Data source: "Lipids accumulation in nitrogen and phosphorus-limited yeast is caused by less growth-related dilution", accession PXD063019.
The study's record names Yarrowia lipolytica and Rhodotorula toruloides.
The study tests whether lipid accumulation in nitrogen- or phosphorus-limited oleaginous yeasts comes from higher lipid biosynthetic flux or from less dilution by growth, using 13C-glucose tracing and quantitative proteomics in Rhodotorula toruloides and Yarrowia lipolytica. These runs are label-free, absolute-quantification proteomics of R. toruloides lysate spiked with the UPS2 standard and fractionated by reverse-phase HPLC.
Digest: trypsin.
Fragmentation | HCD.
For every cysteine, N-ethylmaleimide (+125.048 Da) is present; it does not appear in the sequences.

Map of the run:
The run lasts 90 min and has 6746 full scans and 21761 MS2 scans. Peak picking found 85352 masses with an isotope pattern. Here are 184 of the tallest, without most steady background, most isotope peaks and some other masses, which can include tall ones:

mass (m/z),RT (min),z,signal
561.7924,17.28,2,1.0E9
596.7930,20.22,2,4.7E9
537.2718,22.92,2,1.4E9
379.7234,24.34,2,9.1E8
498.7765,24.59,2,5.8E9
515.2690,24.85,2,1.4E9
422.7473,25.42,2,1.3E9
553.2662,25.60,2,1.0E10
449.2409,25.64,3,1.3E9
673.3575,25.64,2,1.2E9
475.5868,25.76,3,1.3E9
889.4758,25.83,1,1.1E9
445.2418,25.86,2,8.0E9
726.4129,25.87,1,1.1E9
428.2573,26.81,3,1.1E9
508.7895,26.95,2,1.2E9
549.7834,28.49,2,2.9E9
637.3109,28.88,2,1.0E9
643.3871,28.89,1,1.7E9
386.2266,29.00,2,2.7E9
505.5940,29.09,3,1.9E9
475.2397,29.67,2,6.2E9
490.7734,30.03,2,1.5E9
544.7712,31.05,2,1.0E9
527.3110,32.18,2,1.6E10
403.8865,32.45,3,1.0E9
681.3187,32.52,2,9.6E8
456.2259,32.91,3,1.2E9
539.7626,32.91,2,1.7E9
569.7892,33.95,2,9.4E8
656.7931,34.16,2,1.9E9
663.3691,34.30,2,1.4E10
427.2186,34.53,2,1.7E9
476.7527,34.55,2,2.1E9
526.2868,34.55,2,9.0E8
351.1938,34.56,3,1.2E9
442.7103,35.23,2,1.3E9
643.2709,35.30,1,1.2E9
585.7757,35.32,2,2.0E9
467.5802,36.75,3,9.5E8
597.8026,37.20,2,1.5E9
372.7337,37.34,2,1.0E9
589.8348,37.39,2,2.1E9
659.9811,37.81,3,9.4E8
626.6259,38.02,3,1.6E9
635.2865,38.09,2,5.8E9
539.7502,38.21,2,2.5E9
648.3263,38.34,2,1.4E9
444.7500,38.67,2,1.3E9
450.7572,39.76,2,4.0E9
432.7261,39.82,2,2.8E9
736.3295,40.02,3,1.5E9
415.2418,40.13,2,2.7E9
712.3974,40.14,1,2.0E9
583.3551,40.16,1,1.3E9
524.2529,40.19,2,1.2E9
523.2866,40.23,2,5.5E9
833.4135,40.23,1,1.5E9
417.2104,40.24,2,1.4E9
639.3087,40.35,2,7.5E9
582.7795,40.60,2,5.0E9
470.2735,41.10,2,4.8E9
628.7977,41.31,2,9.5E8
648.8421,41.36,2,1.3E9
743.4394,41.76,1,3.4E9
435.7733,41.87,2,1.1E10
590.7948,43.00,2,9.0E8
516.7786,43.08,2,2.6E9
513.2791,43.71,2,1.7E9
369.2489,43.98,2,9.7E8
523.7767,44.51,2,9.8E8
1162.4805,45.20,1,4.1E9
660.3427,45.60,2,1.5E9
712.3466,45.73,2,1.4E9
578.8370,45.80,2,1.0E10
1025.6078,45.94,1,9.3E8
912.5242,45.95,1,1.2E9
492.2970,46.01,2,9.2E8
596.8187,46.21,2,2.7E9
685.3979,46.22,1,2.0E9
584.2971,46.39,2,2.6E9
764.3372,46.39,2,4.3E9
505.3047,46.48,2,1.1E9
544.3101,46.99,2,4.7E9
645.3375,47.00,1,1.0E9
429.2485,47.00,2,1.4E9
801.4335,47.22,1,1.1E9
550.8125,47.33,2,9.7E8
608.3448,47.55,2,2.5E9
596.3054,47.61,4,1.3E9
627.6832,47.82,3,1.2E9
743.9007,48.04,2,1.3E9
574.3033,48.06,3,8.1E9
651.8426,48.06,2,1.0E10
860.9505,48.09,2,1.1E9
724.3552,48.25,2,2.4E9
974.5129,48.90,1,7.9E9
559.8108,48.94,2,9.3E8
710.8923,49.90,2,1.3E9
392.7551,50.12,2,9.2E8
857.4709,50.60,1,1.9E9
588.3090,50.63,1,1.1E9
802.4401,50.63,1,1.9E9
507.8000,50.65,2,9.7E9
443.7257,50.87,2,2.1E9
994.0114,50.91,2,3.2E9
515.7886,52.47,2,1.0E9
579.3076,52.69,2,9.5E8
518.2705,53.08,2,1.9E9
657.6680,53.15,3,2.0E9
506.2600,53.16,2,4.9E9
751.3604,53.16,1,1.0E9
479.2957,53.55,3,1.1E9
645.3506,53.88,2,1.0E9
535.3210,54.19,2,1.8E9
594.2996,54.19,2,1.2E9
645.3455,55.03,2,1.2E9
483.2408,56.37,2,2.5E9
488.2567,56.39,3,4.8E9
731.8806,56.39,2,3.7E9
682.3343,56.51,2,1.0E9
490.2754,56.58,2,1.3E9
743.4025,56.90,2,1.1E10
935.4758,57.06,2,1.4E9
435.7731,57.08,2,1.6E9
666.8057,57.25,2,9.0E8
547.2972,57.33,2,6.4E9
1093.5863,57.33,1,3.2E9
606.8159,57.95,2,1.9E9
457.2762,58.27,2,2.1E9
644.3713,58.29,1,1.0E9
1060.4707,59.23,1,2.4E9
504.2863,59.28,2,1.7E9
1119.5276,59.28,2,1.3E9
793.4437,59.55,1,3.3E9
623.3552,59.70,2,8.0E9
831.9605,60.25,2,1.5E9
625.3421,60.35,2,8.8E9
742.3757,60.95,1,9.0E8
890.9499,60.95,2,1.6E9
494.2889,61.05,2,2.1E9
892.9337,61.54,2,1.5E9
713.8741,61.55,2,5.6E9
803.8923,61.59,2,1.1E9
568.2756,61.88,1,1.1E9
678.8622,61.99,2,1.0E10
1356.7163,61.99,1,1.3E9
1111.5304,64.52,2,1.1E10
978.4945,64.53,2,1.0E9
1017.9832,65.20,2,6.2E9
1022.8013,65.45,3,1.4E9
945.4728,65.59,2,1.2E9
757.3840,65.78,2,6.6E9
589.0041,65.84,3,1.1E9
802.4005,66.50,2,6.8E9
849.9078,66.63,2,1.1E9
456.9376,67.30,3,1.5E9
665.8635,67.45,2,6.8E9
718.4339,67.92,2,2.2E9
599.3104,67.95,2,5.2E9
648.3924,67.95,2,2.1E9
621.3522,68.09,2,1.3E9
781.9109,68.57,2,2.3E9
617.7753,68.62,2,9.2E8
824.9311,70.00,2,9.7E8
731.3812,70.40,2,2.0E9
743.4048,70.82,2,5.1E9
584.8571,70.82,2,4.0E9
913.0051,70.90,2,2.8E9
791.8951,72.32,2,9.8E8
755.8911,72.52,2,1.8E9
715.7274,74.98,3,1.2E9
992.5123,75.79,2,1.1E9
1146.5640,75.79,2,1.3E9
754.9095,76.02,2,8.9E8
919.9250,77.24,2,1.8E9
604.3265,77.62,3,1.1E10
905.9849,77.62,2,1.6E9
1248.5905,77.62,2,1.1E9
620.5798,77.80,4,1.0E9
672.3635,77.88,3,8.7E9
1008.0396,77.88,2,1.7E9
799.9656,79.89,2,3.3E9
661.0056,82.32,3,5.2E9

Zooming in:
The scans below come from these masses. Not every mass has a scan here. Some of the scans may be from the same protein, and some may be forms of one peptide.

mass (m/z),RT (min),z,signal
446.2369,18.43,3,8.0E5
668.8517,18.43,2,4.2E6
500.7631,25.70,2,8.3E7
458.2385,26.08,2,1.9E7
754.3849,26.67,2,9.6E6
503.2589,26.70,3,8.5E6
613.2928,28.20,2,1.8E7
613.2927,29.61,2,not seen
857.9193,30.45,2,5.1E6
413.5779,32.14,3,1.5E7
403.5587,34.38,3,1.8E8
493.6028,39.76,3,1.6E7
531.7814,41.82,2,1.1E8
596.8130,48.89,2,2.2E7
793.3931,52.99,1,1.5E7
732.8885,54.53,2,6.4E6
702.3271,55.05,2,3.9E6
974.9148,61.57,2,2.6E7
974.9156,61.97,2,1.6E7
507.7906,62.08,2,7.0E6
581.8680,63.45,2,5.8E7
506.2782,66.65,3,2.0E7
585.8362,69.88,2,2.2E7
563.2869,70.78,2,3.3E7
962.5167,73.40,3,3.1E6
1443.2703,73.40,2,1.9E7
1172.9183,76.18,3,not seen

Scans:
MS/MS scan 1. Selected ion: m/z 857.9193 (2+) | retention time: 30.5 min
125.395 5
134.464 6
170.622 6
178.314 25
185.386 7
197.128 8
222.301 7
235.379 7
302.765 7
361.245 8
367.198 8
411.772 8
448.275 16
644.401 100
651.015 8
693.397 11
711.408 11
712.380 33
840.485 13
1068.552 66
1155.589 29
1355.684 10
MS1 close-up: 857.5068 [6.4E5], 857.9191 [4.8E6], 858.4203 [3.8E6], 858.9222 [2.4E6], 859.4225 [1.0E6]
Marked peaks: 712.38 is y7, 1068.55 is y11, 1155.59 is y12 +S, 1355.68 is y14 +SL
Potential peptides:
1) NASSSLSPASTPPQASGR 60%
Protein: Proteophosphoglycan ppg4 (AAT19DRAFT_12011, A0A2T0AF23), if the peptide is right

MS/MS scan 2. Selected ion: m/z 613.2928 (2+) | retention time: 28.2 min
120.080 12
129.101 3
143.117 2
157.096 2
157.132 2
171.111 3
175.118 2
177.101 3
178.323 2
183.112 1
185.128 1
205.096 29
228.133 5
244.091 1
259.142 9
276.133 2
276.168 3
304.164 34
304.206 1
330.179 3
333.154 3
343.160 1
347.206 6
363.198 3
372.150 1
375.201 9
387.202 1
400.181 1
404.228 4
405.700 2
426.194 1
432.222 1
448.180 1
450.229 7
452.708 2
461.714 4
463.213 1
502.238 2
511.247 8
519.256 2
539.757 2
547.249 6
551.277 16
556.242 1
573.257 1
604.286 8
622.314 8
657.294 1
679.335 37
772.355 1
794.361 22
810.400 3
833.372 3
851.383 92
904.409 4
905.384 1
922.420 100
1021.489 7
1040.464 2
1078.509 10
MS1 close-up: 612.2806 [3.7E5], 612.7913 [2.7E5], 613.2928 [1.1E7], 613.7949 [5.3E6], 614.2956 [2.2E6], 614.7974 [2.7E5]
Marked peaks: 175.12 is y1 +R, 276.17 is y2 +T, 363.20 is y3 +S, 450.23 is y4 +S, 551.28 is y5 +T, 622.31 is y6 +A, 679.34 is y7 +G, 794.36 is y8 +D, 851.38 is y9 +G, 426.19 is y9²⁺, 922.42 is y10 +A, 461.71 is y10²⁺, 1021.49 is y11 +V, 511.25 is y11²⁺, 1078.51 is y12 +G, 539.76 is y12²⁺, 205.10 is b2 +FG, 304.16 is b3 +V, 375.20 is b4 +A, 432.22 is b5 +G, 547.25 is b6 +D, 259.14 is y2-NH3, 833.37 is y9-H2O, 904.41 is y10-H2O, 452.71 is y10-H2O²⁺, 502.24 is y11-H2O²⁺, 657.29 is b8-H2O, 177.10 is a2, 347.21 is a4, 404.23 is a5, 519.26 is a6, 604.29 is prec-H2O²⁺, 129.10 is int. GV-CO, 143.12 is int. VA-CO, 157.10 is int. GV, 171.11 is int. VA, 228.13 is int. GVA, 244.09 is int. AGD, 343.16 is int. VAGD, 120.08 is imm F
Potential peptides:
1) FGVAGDGATSSTR 99%
Protein: Proteophosphoglycan ppg4 (AAT19DRAFT_12011, A0A2T0AF23)

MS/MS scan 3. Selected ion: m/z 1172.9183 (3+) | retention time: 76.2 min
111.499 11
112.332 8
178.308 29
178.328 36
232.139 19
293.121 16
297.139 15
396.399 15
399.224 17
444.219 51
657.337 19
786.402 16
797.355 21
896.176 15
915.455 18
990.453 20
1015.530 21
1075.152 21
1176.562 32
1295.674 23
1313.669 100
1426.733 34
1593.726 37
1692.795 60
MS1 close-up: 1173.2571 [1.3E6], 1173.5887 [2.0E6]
Marked peaks: 232.14 is y2 +GR, 444.22 is y4 +PD, 786.40 is y8, 915.46 is y9 +E, 1313.67 is y13, 657.34 is y13²⁺, 1426.73 is y14 +L, 990.45 is b10, 1176.56 is b12 +SV, 1593.73 is b16, 797.36 is b16²⁺, 1692.80 is b17 +V, 1295.67 is y13-H2O, 399.22 is int. VPTT
Potential peptides:
1) RMGSSGSDVLSVSSQDVPTTVLPTTVETGAIPDGR 90%
Protein: Proteophosphoglycan ppg4 (AAT19DRAFT_12011, A0A2T0AF23)

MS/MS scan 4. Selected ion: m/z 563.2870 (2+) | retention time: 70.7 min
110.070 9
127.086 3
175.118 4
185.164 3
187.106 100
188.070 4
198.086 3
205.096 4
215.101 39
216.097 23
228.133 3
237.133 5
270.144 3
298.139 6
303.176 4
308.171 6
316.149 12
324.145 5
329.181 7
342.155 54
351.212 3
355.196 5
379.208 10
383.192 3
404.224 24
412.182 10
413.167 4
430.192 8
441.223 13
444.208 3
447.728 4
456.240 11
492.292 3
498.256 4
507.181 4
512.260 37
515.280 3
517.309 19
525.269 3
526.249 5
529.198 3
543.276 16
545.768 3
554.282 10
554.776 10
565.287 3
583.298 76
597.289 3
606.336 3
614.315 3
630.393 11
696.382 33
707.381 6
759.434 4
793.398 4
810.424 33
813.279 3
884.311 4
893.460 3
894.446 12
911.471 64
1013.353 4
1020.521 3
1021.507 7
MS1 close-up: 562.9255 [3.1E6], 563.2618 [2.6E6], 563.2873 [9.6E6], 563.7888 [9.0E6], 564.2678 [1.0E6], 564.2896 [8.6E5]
Marked peaks: 205.10 is y1 +W, 342.16 is y2 +H, 441.22 is y3 +V, 512.26 is y4 +A, 583.30 is y5 +A, 696.38 is y6 +L, 810.42 is y7 +N, 911.47 is y8 +T, 456.24 is y8²⁺, 215.10 is b2 +DV, 316.15 is b3 +T, 430.19 is b4 +N, 543.28 is b5 +L, 614.32 is b6 +A, 324.15 is y2-H2O, 793.40 is y7-NH3, 893.46 is y8-H2O, 894.45 is y8-NH3, 447.73 is y8-NH3²⁺, 298.14 is b3-H2O, 412.18 is b4-H2O, 413.17 is b4-NH3, 525.27 is b5-H2O, 526.25 is b5-NH3, 597.29 is b6-NH3, 187.11 is a2, 515.28 is a5, 554.28 is prec-H2O²⁺, 554.78 is prec-NH3²⁺, 198.09 is int. TN-H2O, 216.10 is int. TN, 228.13 is int. NL, 237.13 is int. VH, 308.17 is int. AVH, 329.18 is int. TNL, 379.21 is int. AAVH, 110.07 is imm H
Potential peptides:
1) DVTNLAAVHW 99%
Protein: linoleate 8R-lipoxygenase (FGENESH: predicted gene_11.116, A0A0K3CJB8)

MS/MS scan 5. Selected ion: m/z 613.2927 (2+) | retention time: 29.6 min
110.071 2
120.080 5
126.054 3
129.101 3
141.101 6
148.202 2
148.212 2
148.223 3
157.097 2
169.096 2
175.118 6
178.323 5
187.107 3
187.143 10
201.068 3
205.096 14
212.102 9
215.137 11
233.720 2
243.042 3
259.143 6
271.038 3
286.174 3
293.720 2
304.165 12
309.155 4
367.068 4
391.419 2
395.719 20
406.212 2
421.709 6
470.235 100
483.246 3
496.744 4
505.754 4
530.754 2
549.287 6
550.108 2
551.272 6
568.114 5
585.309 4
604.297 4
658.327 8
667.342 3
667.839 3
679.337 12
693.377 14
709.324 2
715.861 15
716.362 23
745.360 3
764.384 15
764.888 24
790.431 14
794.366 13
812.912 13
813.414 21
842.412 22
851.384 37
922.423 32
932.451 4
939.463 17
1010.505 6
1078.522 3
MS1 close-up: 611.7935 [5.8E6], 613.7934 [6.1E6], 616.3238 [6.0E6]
The same precursor as scan 2. The peaks in common include that scan's b3, y1, y5, y7, y8, y9, y10 and y12.
Marked peaks: 175.12 is y1 +R, 551.27 is y5, 679.34 is y7 +GA, 794.37 is y8 +D, 851.38 is y9 +G, 922.42 is y10 +A, 1078.52 is y12 +GV, 205.10 is b2 +FG, 304.17 is b3 +V, 259.14 is y2-NH3, 530.75 is y12-H2O²⁺, 604.30 is prec-H2O²⁺, 120.08 is imm F
Potential peptides:
1) FGVAGDGATSSTR 99%
Protein: Proteophosphoglycan ppg4 (AAT19DRAFT_12011, A0A2T0AF23)

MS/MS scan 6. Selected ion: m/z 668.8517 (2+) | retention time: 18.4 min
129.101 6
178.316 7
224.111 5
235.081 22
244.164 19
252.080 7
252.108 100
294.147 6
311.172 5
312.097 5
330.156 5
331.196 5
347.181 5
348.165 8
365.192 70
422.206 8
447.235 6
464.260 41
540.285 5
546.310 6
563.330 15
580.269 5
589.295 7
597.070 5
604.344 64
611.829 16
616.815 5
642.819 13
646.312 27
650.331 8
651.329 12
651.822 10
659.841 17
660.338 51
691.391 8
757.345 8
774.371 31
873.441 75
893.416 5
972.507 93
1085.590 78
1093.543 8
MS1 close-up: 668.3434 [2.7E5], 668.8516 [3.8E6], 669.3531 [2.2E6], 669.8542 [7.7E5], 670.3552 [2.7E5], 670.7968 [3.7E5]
Marked peaks: 244.16 is y2 +PK, 331.20 is y3 +S, 589.30 is y7, 646.31 is y8 +G, 774.37 is y9 +Q, 873.44 is y10 +V, 972.51 is y11 +V, 1085.59 is y12 +L, 611.83 is y13²⁺ +H, 252.11 is b2 +NH, 365.19 is b3 +L, 464.26 is b4 +V, 563.33 is b5 +V, 691.39 is b6 +Q, 1093.54 is b12, 129.10 is y1-H2O, 757.35 is y9-NH3, 235.08 is b2-NH3, 347.18 is b3-H2O, 348.17 is b3-NH3, 447.24 is b4-NH3, 224.11 is a2, 659.84 is prec-H2O²⁺, 660.34 is prec-NH3²⁺
Potential peptides:
1) NHLVVQGGGSGSPK 99%
Protein: BY PROTMAP: gi|472587300|gb|EMS24799.1| AAA family ATPase [Rhodosporidium toruloides NP11] gi|647401227|emb|CDR47317.1| RHTO0S14e02102g1_1 [Rhodosporidium toruloides] (FGENESH: predicted gene_2.587, A0A0K3CA80)

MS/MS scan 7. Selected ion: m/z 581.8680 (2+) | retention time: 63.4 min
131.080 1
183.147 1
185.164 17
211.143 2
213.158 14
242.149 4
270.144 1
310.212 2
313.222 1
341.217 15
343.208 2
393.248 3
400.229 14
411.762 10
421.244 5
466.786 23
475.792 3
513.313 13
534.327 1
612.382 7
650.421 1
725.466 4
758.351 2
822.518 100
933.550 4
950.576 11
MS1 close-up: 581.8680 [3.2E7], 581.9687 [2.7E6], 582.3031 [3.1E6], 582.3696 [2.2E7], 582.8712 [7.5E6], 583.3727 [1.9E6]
Marked peaks: 343.21 is y3 +PAR, 400.23 is y4 +G, 513.31 is y5 +L, 612.38 is y6 +V, 725.47 is y7 +L, 822.52 is y8 +P, 411.76 is y8²⁺, 950.58 is y9 +Q, 475.79 is y9²⁺, 213.16 is b2 +VL, 341.22 is b3 +Q, 650.42 is b6 +PLV, 933.55 is y9-NH3, 421.24 is b4-NH3, 534.33 is b5-NH3, 185.16 is a2, 313.22 is a3, 183.15 is int. PL-CO, 211.14 is int. PL, 242.15 is int. LQ, 310.21 is int. PLV
Potential peptides:
1) VLQPLVLGPAR 99%
Protein: RHTO0S17e03554g1_1 (RHTO0S_17e03554g, A0A061BMY3)

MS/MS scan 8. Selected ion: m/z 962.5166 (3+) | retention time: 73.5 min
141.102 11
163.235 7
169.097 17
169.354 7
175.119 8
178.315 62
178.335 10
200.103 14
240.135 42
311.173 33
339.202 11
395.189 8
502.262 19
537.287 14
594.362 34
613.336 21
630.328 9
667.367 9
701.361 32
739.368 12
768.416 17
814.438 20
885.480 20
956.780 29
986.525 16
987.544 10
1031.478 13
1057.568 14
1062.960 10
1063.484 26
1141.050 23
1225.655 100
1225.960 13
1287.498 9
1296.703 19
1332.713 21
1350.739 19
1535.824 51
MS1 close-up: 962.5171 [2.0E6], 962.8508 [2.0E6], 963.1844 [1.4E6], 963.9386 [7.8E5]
Marked peaks: 175.12 is y1 +R, 502.26 is y4 +PET, 630.33 is y5 +Q, 701.36 is y6 +A, 814.44 is y7 +I, 885.48 is y8 +A, 986.53 is y9 +T, 1057.57 is y10 +A, 1225.66 is y12 +PA, 613.34 is y12²⁺, 1296.70 is y13 +A, 1535.82 is y16 +PAA, 768.42 is y16²⁺, 240.14 is b3 +AAP, 594.36 is b6 +IQL, 1350.74 is b14, 1332.71 is b14-H2O, 141.10 is int. AP-CO, 169.10 is int. AP, 200.10 is int. AQ, 311.17 is int. PAAA, 339.20 is int. PIQ
Potential peptides:
1) AAPIQLPASAETTVPAAAPAATAIAQPETR 90%
Protein: Proteophosphoglycan ppg4 (AAT19DRAFT_12011, A0A2T0AF23)

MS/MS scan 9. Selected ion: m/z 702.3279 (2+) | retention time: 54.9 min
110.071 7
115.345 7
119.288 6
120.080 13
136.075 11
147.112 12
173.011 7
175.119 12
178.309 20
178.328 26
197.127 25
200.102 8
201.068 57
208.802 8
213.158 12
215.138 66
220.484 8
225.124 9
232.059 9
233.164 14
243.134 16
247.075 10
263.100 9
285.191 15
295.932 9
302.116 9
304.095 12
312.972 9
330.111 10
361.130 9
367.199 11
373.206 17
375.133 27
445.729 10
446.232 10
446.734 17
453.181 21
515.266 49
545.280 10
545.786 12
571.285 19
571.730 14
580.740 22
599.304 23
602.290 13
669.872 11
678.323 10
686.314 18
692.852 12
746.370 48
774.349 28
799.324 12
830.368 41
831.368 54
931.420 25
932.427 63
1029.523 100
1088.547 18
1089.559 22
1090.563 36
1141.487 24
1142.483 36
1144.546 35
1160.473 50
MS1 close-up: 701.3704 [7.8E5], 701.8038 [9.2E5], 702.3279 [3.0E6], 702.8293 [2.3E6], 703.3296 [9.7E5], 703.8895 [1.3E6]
Marked peaks: 147.11 is y1 +K, 373.21 is y3 +PE, 599.30 is y5 +PE, 746.37 is y6 +F, 1029.52 is y9 +PSV, 515.27 is y9²⁺, 1144.55 is y10 +D, 375.13 is b4, 304.10 is int. GMD, 120.08 is imm F
Potential peptides:
1) AGMDPSVFPEPEK 99%
Protein: linoleate 8R-lipoxygenase (FGENESH: predicted gene_11.116, A0A0K3CJB8)

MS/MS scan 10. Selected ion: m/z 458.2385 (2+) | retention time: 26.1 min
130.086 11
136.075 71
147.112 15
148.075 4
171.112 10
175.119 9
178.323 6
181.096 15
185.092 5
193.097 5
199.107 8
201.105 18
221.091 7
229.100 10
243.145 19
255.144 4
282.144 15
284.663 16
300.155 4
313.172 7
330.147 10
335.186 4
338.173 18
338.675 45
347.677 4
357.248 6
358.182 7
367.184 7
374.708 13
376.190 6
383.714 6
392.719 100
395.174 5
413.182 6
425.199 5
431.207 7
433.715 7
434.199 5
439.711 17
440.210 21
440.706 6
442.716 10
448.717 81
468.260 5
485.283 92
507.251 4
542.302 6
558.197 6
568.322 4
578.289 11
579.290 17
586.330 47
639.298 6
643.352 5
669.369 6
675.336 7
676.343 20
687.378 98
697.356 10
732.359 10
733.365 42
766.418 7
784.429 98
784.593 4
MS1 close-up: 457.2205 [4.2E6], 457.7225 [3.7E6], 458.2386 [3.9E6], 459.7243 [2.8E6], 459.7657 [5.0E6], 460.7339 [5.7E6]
Marked peaks: 175.12 is y1 +R, 485.28 is y4 +PVN, 243.15 is y4²⁺, 586.33 is y5 +T, 687.38 is y6 +T, 784.43 is y7 +P, 392.72 is y7²⁺, 229.10 is b2 +MP, 330.15 is b3 +T, 468.26 is y4-NH3, 568.32 is y5-H2O, 284.66 is y5-H2O²⁺, 669.37 is y6-H2O, 335.19 is y6-H2O²⁺, 766.42 is y7-H2O, 383.71 is y7-H2O²⁺, 413.18 is b4-H2O, 201.11 is a2, 171.11 is int. PT-CO, 181.10 is int. PT-H2O, 199.11 is int. PT, 282.14 is int. PTT-H2O, 300.16 is int. PTT
Potential peptides:
1) MPTTPVNR 99%
Protein: Proteophosphoglycan ppg4 (AAT19DRAFT_12011, A0A2T0AF23)

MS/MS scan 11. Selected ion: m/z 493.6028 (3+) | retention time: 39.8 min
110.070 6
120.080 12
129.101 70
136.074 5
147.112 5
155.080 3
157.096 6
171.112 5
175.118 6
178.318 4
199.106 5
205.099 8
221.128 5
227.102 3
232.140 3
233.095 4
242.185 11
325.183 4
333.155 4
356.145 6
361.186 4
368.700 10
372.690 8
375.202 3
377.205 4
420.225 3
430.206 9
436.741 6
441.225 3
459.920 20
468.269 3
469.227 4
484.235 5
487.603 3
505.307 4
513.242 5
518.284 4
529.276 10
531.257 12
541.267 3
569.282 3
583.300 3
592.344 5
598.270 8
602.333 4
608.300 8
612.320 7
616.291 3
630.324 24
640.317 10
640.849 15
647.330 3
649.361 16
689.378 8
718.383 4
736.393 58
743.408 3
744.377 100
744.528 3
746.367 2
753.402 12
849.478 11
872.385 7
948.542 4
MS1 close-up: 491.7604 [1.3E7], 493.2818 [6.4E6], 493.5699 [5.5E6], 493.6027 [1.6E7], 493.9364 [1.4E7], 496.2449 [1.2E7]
Marked peaks: 147.11 is y1 +K, 505.31 is y4 +TTR, 592.34 is y5 +S, 649.36 is y6 +G, 325.18 is y6²⁺, 736.39 is y7 +S, 368.70 is y7²⁺, 849.48 is y8 +I, 948.54 is y9 +V, 640.85 is y12²⁺ +GFQ, 689.38 is y13²⁺ +P, 459.92 is y13³⁺, 199.11 is b2 +TP, 531.26 is b5 +GFQ, 630.32 is b6 +V, 743.41 is b7 +I, 129.10 is y1-H2O, 718.38 is y7-H2O, 513.24 is b5-H2O, 612.32 is b6-H2O, 171.11 is a2, 602.33 is a6, 487.60 is prec-H2O³⁺, 333.16 is int. GFQ, 375.20 is int. FQV, 430.21 is int. PGFQ, 529.28 is int. PGFQV, 120.08 is imm F
Potential peptides:
1) TPGFQVISGSTTRK 99%
Protein: Proteophosphoglycan ppg4 (AAT19DRAFT_12011, A0A2T0AF23)

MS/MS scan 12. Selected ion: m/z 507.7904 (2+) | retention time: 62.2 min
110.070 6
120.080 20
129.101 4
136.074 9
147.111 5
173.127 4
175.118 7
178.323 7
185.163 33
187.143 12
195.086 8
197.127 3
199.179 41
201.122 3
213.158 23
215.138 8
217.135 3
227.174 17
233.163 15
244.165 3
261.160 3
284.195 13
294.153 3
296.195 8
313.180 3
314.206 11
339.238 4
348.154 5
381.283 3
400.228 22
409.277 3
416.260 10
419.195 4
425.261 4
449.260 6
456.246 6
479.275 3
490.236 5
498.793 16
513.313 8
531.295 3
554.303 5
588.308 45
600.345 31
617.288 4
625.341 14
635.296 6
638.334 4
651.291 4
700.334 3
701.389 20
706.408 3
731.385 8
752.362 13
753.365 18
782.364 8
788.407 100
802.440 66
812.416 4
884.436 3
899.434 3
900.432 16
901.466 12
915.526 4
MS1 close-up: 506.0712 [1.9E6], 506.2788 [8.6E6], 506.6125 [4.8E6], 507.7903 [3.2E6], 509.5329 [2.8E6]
Marked peaks: 175.12 is y1 +R, 400.23 is y4 +PAG, 513.31 is y5 +L, 600.35 is y6 +S, 731.39 is y7 +M, 788.41 is y8 +G, 227.17 is b2 +LL, 284.20 is b3 +G, 199.18 is a2, 498.79 is prec-H2O²⁺
Potential peptides:
1) LLGMSLPAGR 90%
Protein: Proteophosphoglycan ppg4 (AAT19DRAFT_12011, A0A2T0AF23)

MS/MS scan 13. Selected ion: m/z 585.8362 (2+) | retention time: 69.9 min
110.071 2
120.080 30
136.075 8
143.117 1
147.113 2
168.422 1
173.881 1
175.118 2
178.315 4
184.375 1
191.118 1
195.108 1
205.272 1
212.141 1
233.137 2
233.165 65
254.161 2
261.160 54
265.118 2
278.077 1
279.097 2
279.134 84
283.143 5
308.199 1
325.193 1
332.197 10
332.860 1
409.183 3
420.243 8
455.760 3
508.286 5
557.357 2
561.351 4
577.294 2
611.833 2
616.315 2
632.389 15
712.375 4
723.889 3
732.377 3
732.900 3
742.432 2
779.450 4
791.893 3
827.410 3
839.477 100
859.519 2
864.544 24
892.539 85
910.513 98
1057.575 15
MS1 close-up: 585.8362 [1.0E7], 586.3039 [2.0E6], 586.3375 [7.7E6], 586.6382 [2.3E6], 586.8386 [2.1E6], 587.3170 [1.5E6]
Marked peaks: 279.13 is y2 +PY, 839.48 is y7, 420.24 is y7²⁺, 910.51 is y8 +A, 455.76 is y8²⁺, 1057.58 is y9 +F, 261.16 is b2 +LF, 332.20 is b3 +A, 779.45 is b7, 892.54 is b8 +L, 233.17 is a2, 864.54 is a8, 254.16 is int. PR, 308.20 is int. PPL, 561.35 is int. PRPPL, 120.08 is imm F, 136.08 is imm Y
Potential peptides:
1) LFAPRPPLPY 99%
Protein: U1 small nuclear ribonucleoprotein 70 kDa (FGENESH: predicted gene_15.42, A0A0K3CR10)

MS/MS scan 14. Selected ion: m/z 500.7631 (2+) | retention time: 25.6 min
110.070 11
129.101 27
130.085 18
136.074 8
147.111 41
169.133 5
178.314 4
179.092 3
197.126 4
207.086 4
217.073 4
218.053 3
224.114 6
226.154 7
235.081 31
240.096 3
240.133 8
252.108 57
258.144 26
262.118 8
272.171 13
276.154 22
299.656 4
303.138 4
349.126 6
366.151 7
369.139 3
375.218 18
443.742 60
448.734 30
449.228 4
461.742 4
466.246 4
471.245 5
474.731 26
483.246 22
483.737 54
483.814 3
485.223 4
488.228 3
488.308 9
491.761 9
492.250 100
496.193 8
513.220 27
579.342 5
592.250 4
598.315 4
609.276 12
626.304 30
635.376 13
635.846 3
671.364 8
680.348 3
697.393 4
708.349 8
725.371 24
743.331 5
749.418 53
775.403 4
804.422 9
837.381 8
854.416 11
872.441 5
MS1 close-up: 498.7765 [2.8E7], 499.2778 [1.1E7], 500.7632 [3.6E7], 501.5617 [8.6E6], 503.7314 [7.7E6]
Marked peaks: 147.11 is y1 +K, 276.15 is y2 +E, 375.22 is y3 +V, 488.31 is y4 +I, 635.38 is y5 +F, 749.42 is y6 +N, 443.74 is y7²⁺ +H, 252.11 is b2 +NH, 366.15 is b3 +N, 513.22 is b4 +F, 626.30 is b5 +I, 725.37 is b6 +V, 854.42 is b7 +E, 129.10 is y1-H2O, 130.09 is y1-NH3, 258.14 is y2-H2O, 235.08 is b2-NH3, 349.13 is b3-NH3, 496.19 is b4-NH3, 609.28 is b5-NH3, 708.35 is b6-NH3, 837.38 is b7-NH3, 224.11 is a2, 485.22 is a4, 491.76 is prec-H2O²⁺, 492.25 is prec-NH3²⁺, 262.12 is int. NF, 110.07 is imm H
Potential peptides:
1) NHNFIVEK 99%
Protein: linoleate 8R-lipoxygenase (FGENESH: predicted gene_11.116, A0A0K3CJB8)

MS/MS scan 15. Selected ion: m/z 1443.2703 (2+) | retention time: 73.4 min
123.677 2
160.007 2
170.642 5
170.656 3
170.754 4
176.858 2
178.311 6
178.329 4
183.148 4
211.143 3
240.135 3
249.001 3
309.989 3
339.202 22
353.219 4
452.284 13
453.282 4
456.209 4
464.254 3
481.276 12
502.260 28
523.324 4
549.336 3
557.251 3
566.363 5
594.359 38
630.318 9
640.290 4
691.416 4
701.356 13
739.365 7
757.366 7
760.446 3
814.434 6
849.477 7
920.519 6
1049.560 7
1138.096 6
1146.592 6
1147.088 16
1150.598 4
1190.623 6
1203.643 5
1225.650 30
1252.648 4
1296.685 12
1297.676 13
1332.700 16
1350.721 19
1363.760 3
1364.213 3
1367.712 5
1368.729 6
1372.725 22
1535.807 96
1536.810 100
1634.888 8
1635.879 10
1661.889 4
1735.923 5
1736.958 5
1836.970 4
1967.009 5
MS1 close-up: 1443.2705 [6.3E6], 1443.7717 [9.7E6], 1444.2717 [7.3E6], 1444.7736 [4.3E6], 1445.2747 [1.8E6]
The same neutral mass as scan 8, at another charge and at about the same time. The peaks in common include scan 8's b14, y4, y5, y6, y7, y12, y13 and y16.
Marked peaks: 502.26 is y4, 630.32 is y5 +Q, 701.36 is y6 +A, 814.43 is y7 +I, 1225.65 is y12, 1296.69 is y13 +A, 1367.71 is y14 +A, 1535.81 is y16 +PA, 1634.89 is y17 +V, 1735.92 is y18 +T, 1836.97 is y19 +T, 1146.59 is y24²⁺, 240.14 is b3 +AAP, 353.22 is b4 +I, 481.28 is b5 +Q, 594.36 is b6 +L, 691.42 is b7 +P, 849.48 is b9 +AS, 920.52 is b10 +A, 1049.56 is b11 +E, 1150.60 is b12 +T, 1350.72 is b14 +TV, 1138.10 is y24-NH3²⁺, 464.25 is b5-NH3, 1332.70 is b14-H2O, 453.28 is a5, 566.36 is a6, 183.15 is int. PI-CO, 211.14 is int. PI, 339.20 is int. PIQ, 452.28 is int. PIQL, 456.21 is int. QPET, 549.34 is int. PIQLP, 557.25 is int. PASAET, 1147.09 is y24²⁺ 13C, 1536.81 is y16 13C, 1635.88 is y17 13C
Potential peptides:
1) AAPIQLPASAETTVPAAAPAATAIAQPETR 99%
Protein: Proteophosphoglycan ppg4 (AAT19DRAFT_12011, A0A2T0AF23)

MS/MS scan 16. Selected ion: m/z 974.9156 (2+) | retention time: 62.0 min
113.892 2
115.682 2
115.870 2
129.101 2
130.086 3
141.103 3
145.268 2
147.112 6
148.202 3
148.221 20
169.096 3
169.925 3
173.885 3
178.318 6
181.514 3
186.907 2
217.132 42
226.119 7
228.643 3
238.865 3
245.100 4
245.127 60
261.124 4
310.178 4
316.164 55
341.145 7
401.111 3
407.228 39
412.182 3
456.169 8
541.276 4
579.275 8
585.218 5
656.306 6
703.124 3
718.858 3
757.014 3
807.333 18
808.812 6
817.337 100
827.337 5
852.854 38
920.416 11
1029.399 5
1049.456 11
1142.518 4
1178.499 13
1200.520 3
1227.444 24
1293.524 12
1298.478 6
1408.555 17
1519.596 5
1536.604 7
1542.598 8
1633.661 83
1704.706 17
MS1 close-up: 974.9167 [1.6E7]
Marked peaks: 147.11 is y1 +K, 310.18 is y2 +Y, 407.23 is y3 +P, 579.28 is y5 +GD, 807.33 is y6 +C, 920.42 is y7 +I, 1049.46 is y8 +E, 1178.50 is y9 +E, 1293.52 is y10 +D, 1408.56 is y11 +D, 1536.60 is y12 +Q, 1633.66 is y13 +P, 817.34 is y13²⁺, 1704.71 is y14 +A, 852.85 is y14²⁺, 245.13 is b2 +PF, 316.16 is b3 +A, 541.28 is b5 +PQ, 656.31 is b6 +D, 1542.60 is b13, 129.10 is y1-H2O, 130.09 is y1-NH3, 1519.60 is y12-NH3, 217.13 is a2, 141.10 is int. AP-CO, 169.10 is int. AP, 226.12 is int. PQ, 261.12 is int. PY, 341.15 is int. PQD, 401.11 is int. CGD, 412.18 is int. APQD, 456.17 is int. PQDD
Potential peptides:
1) PFAPQDDEEICGDPYK 99%
Protein: U1 small nuclear ribonucleoprotein 70 kDa (FGENESH: predicted gene_15.42, A0A0K3CR10)

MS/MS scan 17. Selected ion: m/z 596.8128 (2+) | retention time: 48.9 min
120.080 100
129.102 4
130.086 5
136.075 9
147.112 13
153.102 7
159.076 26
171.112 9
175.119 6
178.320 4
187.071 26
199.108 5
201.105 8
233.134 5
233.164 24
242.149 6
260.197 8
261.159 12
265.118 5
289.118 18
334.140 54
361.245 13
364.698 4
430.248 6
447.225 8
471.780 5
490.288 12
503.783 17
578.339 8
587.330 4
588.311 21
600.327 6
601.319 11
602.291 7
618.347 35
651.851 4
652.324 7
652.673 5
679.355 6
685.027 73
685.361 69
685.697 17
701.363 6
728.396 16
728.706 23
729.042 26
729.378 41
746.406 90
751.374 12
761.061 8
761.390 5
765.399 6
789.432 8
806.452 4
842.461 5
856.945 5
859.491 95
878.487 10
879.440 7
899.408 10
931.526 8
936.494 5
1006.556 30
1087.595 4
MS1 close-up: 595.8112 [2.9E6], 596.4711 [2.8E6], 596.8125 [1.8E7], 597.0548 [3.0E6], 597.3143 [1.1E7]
Marked peaks: 147.11 is y1 +K, 260.20 is y2 +I, 361.25 is y3 +T, 490.29 is y4 +E, 618.35 is y5 +Q, 746.41 is y6 +Q, 859.49 is y7 +L, 430.25 is y7²⁺, 1006.56 is y8 +F, 503.78 is y8²⁺, 187.07 is b2 +DA, 334.14 is b3 +F, 447.23 is b4 +L, 129.10 is y1-H2O, 130.09 is y1-NH3, 601.32 is y5-NH3, 728.40 is y6-H2O, 729.38 is y6-NH3, 364.70 is y6-H2O²⁺, 842.46 is y7-NH3, 159.08 is a2, 233.16 is int. FL-CO, 242.15 is int. LQ, 261.16 is int. FL, 120.08 is imm F
Potential peptides:
1) DAFLQQETIK 99%
Protein: Fungal specific transcription factor domain-domain containing protein (AAT19DRAFT_15646, A0A2T0A7W7)

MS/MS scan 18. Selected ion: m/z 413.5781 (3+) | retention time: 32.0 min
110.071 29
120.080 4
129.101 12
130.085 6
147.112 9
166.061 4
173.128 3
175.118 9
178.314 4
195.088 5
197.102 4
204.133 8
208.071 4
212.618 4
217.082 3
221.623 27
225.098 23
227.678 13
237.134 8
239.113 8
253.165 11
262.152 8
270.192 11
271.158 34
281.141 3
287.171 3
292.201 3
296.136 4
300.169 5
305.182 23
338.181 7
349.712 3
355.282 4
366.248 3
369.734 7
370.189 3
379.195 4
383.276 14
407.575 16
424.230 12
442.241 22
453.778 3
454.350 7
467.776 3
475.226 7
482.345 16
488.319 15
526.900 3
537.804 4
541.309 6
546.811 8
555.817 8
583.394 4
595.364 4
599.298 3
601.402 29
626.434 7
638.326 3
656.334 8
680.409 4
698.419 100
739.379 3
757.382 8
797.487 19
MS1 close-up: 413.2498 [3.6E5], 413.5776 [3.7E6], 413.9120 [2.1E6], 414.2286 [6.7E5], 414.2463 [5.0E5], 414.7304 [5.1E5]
Marked peaks: 147.11 is y1 +K, 204.13 is y2 +G, 305.18 is y3 +T, 442.24 is y4 +H, 221.62 is y4²⁺, 541.31 is y5 +V, 271.16 is y5²⁺, 656.33 is y6 +D, 757.38 is y7 +T, 379.20 is y7²⁺, 270.19 is b2 +LR, 383.28 is b3 +L, 482.35 is b4 +V, 583.39 is b5 +T, 292.20 is b5²⁺, 698.42 is b6 +D, 349.71 is b6²⁺, 797.49 is b7 +V, 467.78 is b8²⁺ +H, 546.81 is b10²⁺ +TG, 129.10 is y1-H2O, 130.09 is y1-NH3, 287.17 is y3-H2O, 424.23 is y4-H2O, 212.62 is y4-H2O²⁺, 262.15 is y5-H2O²⁺, 638.33 is y6-H2O, 739.38 is y7-H2O, 370.19 is y7-H2O²⁺, 253.17 is b2-NH3, 366.25 is b3-NH3, 680.41 is b6-H2O, 537.80 is b10-H2O²⁺, 355.28 is a3, 454.35 is a4, 407.58 is prec-H2O³⁺, 217.08 is int. TD, 237.13 is int. VH, 239.11 is int. HT, 296.14 is int. HTG, 338.18 is int. VHT, 110.07 is imm H
Potential peptides:
1) LRLVTDVHTGK 99%
Protein: U1 small nuclear ribonucleoprotein 70 kDa (FGENESH: predicted gene_15.42, A0A0K3CR10)

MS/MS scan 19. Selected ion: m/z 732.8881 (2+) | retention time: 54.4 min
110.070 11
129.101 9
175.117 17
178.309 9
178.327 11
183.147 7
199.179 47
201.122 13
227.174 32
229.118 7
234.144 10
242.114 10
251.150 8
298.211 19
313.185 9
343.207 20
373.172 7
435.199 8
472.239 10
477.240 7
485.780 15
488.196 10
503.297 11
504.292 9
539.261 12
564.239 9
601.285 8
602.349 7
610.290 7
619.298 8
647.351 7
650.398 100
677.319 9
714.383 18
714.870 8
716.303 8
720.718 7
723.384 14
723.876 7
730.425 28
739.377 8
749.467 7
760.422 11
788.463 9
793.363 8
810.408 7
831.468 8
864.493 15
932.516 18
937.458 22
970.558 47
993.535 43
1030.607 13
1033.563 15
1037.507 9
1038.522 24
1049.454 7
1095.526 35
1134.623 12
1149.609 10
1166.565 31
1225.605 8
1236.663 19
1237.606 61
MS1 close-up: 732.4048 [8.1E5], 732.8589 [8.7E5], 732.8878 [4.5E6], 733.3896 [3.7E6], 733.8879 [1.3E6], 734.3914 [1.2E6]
Marked peaks: 175.12 is y1 +R, 343.21 is y3 +PA, 650.40 is y6 +PPI, 749.47 is y7 +V, 864.49 is y8 +D, 993.54 is y9 +E, 1236.66 is y12 +SGV, 229.12 is b2 +EV, 373.17 is b4 +SG, 472.24 is b5 +V, 601.29 is b6 +E, 716.30 is b7 +D, 201.12 is a2, 723.88 is prec-H2O²⁺
Potential peptides:
1) EVSGVEDVPPIPAR 99%
Protein: Proteophosphoglycan ppg4 (AAT19DRAFT_12011, A0A2T0AF23)

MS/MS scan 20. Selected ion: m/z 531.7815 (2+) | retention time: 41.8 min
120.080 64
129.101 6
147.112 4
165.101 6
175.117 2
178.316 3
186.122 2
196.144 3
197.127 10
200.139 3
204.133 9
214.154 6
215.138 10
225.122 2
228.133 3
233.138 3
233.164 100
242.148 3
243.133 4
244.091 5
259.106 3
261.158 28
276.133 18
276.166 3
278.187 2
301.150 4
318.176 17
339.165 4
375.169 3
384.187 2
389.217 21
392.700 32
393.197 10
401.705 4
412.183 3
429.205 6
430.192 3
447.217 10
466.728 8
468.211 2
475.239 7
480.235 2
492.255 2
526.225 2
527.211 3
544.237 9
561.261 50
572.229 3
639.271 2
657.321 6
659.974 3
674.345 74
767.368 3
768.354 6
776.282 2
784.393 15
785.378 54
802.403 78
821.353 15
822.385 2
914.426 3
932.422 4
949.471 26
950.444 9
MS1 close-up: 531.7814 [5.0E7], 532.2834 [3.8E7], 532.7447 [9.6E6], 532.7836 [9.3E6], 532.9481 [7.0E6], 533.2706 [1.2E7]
Marked peaks: 147.11 is y1 +K, 204.13 is y2 +G, 318.18 is y3 +N, 447.22 is y4 +E, 561.26 is y5 +N, 674.35 is y6 +I, 802.40 is y7 +Q, 401.71 is y7²⁺, 949.47 is y8 +F, 475.24 is y8²⁺, 261.16 is b2 +LF, 389.22 is b3 +Q, 129.10 is y1-H2O, 186.12 is y2-H2O, 301.15 is y3-NH3, 429.21 is y4-H2O, 430.19 is y4-NH3, 544.24 is y5-NH3, 657.32 is y6-NH3, 784.39 is y7-H2O, 785.38 is y7-NH3, 392.70 is y7-H2O²⁺, 466.73 is y8-NH3²⁺, 233.16 is a2, 200.14 is int. IN-CO, 214.15 is int. QI-CO, 228.13 is int. IN, 242.15 is int. QI, 244.09 is int. NE, 276.13 is int. FQ, 120.08 is imm F
Potential peptides:
1) LFQINENGK 99%
Protein: linoleate 8R-lipoxygenase (FGENESH: predicted gene_11.116, A0A0K3CJB8)

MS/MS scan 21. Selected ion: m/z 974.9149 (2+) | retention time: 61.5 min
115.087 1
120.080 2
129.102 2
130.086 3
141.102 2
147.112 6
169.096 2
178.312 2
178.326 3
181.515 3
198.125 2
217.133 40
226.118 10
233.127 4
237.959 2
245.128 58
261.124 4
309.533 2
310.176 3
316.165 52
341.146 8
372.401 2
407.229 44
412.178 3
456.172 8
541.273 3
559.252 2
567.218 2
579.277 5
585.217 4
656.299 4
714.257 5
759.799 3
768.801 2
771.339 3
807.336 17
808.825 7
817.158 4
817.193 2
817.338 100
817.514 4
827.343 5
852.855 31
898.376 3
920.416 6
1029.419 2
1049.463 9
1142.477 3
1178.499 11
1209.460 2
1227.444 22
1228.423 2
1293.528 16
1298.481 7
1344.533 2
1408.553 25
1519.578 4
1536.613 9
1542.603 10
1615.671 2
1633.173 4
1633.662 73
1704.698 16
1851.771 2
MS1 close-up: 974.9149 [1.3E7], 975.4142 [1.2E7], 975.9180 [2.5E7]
The same precursor as scan 16 and at about the same time. Recurring here: that scan's y9, y10, y11, y12, y13, y13²⁺, y14 and y14²⁺.
Marked peaks: 147.11 is y1 +K, 310.18 is y2 +Y, 407.23 is y3 +P, 579.28 is y5 +GD, 807.34 is y6 +C, 920.42 is y7 +I, 1049.46 is y8 +E, 1178.50 is y9 +E, 1293.53 is y10 +D, 1408.55 is y11 +D, 1536.61 is y12 +Q, 768.80 is y12²⁺, 1633.66 is y13 +P, 817.34 is y13²⁺, 1704.70 is y14 +A, 852.86 is y14²⁺, 1851.77 is y15 +F, 245.13 is b2 +PF, 316.17 is b3 +A, 541.27 is b5 +PQ, 656.30 is b6 +D, 1029.42 is b9 +DEE, 1542.60 is b13, 129.10 is y1-H2O, 130.09 is y1-NH3, 1519.58 is y12-NH3, 759.80 is y12-H2O²⁺, 1615.67 is y13-H2O, 808.83 is y13-NH3²⁺, 217.13 is a2, 141.10 is int. AP-CO, 169.10 is int. AP, 198.13 is int. PQ-CO, 226.12 is int. PQ, 233.13 is int. PY-CO, 261.12 is int. PY, 341.15 is int. PQD, 456.17 is int. PQDD, 585.22 is int. PQDDE, 714.26 is int. PQDDEE, 120.08 is imm F
Potential peptides:
1) PFAPQDDEEICGDPYK 99%
Protein: U1 small nuclear ribonucleoprotein 70 kDa (FGENESH: predicted gene_15.42, A0A0K3CR10)

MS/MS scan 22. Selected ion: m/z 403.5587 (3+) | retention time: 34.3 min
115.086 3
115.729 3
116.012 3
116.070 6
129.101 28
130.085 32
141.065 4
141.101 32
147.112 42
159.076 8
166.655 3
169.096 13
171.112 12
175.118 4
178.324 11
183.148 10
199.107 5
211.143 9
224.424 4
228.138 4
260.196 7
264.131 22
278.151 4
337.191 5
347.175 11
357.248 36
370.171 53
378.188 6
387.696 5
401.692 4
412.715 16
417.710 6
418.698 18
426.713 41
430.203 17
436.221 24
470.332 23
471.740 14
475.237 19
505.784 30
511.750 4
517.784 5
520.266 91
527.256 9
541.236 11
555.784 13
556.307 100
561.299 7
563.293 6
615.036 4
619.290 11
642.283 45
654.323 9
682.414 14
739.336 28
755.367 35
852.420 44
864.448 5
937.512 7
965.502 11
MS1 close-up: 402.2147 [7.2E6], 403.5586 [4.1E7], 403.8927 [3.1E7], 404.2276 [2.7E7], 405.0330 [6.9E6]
Marked peaks: 147.11 is y1 +K, 260.20 is y2 +L, 357.25 is y3 +P, 470.33 is y4 +L, 682.41 is y6 +PD, 505.78 is y9²⁺ +GRD, 556.31 is y10²⁺ +T, 199.11 is b2 +PT, 527.26 is b5 +GRD, 264.13 is b5²⁺, 739.34 is b7 +PD, 370.17 is b7²⁺, 852.42 is b8 +L, 426.71 is b8²⁺, 475.24 is b9²⁺ +P, 129.10 is y1-H2O, 130.09 is y1-NH3, 417.71 is b8-H2O²⁺, 171.11 is a2, 141.07 is int. TG-H2O, 159.08 is int. TG, 183.15 is int. LP-CO, 211.14 is int. LP, 430.20 is int. TGRD
Potential peptides:
1) PTGRDPDLPLK 99%
Protein: U1 small nuclear ribonucleoprotein 70 kDa (FGENESH: predicted gene_15.42, A0A0K3CR10)

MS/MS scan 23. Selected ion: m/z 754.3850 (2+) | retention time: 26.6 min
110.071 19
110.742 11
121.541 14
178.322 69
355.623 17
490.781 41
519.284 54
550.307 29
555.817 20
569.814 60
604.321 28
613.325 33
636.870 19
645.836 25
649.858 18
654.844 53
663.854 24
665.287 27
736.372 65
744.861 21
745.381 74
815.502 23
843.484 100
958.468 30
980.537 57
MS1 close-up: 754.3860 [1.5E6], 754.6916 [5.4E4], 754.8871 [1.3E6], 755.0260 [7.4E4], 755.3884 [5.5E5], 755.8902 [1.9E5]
Marked peaks: 665.29 is y6, 958.47 is y9 +PPV, 550.31 is b5, 843.48 is b8 +PPV, 980.54 is b9 +H, 490.78 is b9²⁺, 519.28 is b10²⁺ +G, 569.81 is b11²⁺ +T, 613.33 is b12²⁺ +S, 663.85 is b13²⁺ +T, 604.32 is b12-H2O²⁺, 654.84 is b13-H2O²⁺, 745.38 is prec-H2O²⁺, 110.07 is imm H
Potential peptides:
1) RPQPAPPVHGTSTY 99%
Protein: linoleate 8R-lipoxygenase (FGENESH: predicted gene_11.116, A0A0K3CJB8)

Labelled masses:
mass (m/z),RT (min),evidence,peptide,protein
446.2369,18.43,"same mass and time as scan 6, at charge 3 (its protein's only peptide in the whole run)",NHLVVQGGGSGSPK,BY PROTMAP: gi|472587300|gb|EMS24799.1| AAA family ATPase [Rhodosporidium toruloides NP11] gi|647401227|emb|CDR47317.1| RHTO0S14e02102g1_1 [Rhodosporidium toruloides] (A0A0K3CA80) (rests on one peptide)
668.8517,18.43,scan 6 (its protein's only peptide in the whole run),NHLVVQGGGSGSPK,BY PROTMAP: gi|472587300|gb|EMS24799.1| AAA family ATPase [Rhodosporidium toruloides NP11] gi|647401227|emb|CDR47317.1| RHTO0S14e02102g1_1 [Rhodosporidium toruloides] (A0A0K3CA80) (rests on one peptide)
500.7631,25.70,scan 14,NHNFIVEK,linoleate 8R-lipoxygenase (A0A0K3CJB8)
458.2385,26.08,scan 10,MPTTPVNR,Proteophosphoglycan ppg4 (A0A2T0AF23)
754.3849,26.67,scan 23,RPQPAPPVHGTSTY,linoleate 8R-lipoxygenase (A0A0K3CJB8)
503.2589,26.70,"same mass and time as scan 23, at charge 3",RPQPAPPVHGTSTY,linoleate 8R-lipoxygenase (A0A0K3CJB8)
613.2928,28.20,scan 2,FGVAGDGATSSTR,Proteophosphoglycan ppg4 (A0A2T0AF23)
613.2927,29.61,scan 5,FGVAGDGATSSTR,Proteophosphoglycan ppg4 (A0A2T0AF23)
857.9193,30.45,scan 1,NASSSLSPASTPPQASGR (uncertain),"Proteophosphoglycan ppg4 (A0A2T0AF23), if the peptide is right"
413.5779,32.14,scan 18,LRLVTDVHTGK,U1 small nuclear ribonucleoprotein 70 kDa (A0A0K3CR10)
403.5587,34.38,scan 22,PTGRDPDLPLK,U1 small nuclear ribonucleoprotein 70 kDa (A0A0K3CR10)
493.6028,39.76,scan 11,TPGFQVISGSTTRK,Proteophosphoglycan ppg4 (A0A2T0AF23)
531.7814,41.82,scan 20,LFQINENGK,linoleate 8R-lipoxygenase (A0A0K3CJB8)
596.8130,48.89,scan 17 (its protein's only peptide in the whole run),DAFLQQETIK,Fungal specific transcription factor domain-domain containing protein (A0A2T0A7W7) (rests on one peptide)
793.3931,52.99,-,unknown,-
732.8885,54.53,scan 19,EVSGVEDVPPIPAR,Proteophosphoglycan ppg4 (A0A2T0AF23)
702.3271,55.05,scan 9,AGMDPSVFPEPEK,linoleate 8R-lipoxygenase (A0A0K3CJB8)
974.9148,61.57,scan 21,PFAPQDDEEICGDPYK,U1 small nuclear ribonucleoprotein 70 kDa (A0A0K3CR10)
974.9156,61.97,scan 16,PFAPQDDEEICGDPYK,U1 small nuclear ribonucleoprotein 70 kDa (A0A0K3CR10)
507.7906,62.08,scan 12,LLGMSLPAGR,Proteophosphoglycan ppg4 (A0A2T0AF23)
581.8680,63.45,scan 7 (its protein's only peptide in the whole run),VLQPLVLGPAR,RHTO0S17e03554g1_1 (A0A061BMY3) (rests on one peptide)
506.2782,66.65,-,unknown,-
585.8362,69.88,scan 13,LFAPRPPLPY,U1 small nuclear ribonucleoprotein 70 kDa (A0A0K3CR10)
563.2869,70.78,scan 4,DVTNLAAVHW,linoleate 8R-lipoxygenase (A0A0K3CJB8)
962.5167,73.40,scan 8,AAPIQLPASAETTVPAAAPAATAIAQPETR,Proteophosphoglycan ppg4 (A0A2T0AF23)
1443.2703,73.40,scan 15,AAPIQLPASAETTVPAAAPAATAIAQPETR,Proteophosphoglycan ppg4 (A0A2T0AF23)
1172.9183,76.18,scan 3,RMGSSGSDVLSVSSQDVPTTVLPTTVETGAIPDGR,Proteophosphoglycan ppg4 (A0A2T0AF23)

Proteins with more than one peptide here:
- Scans 2, 3, 5, 8, 10, 11, 12, 15 and 19: 7 peptides of Proteophosphoglycan ppg4 (AAT19DRAFT_12011, A0A2T0AF23). These scans cover residues 355-367, 817-830, 960-969, 1067-1096, 1830-1864, 1871-1878 and 1986-1999 of its 2069 residues. Scan 1 may belong here too.
- Scans 4, 9, 14, 20 and 23: 5 peptides of linoleate 8R-lipoxygenase (FGENESH: predicted gene_11.116, A0A0K3CJB8). These scans cover residues 300-316, 674-687, 778-787 and 1007-1019 of its 1107 residues.
- Scans 13, 16, 18, 21 and 22: 4 peptides of U1 small nuclear ribonucleoprotein 70 kDa (FGENESH: predicted gene_15.42, A0A0K3CR10). These scans cover residues 14-23, 26-36, 191-206 and 235-245 of its 475 residues.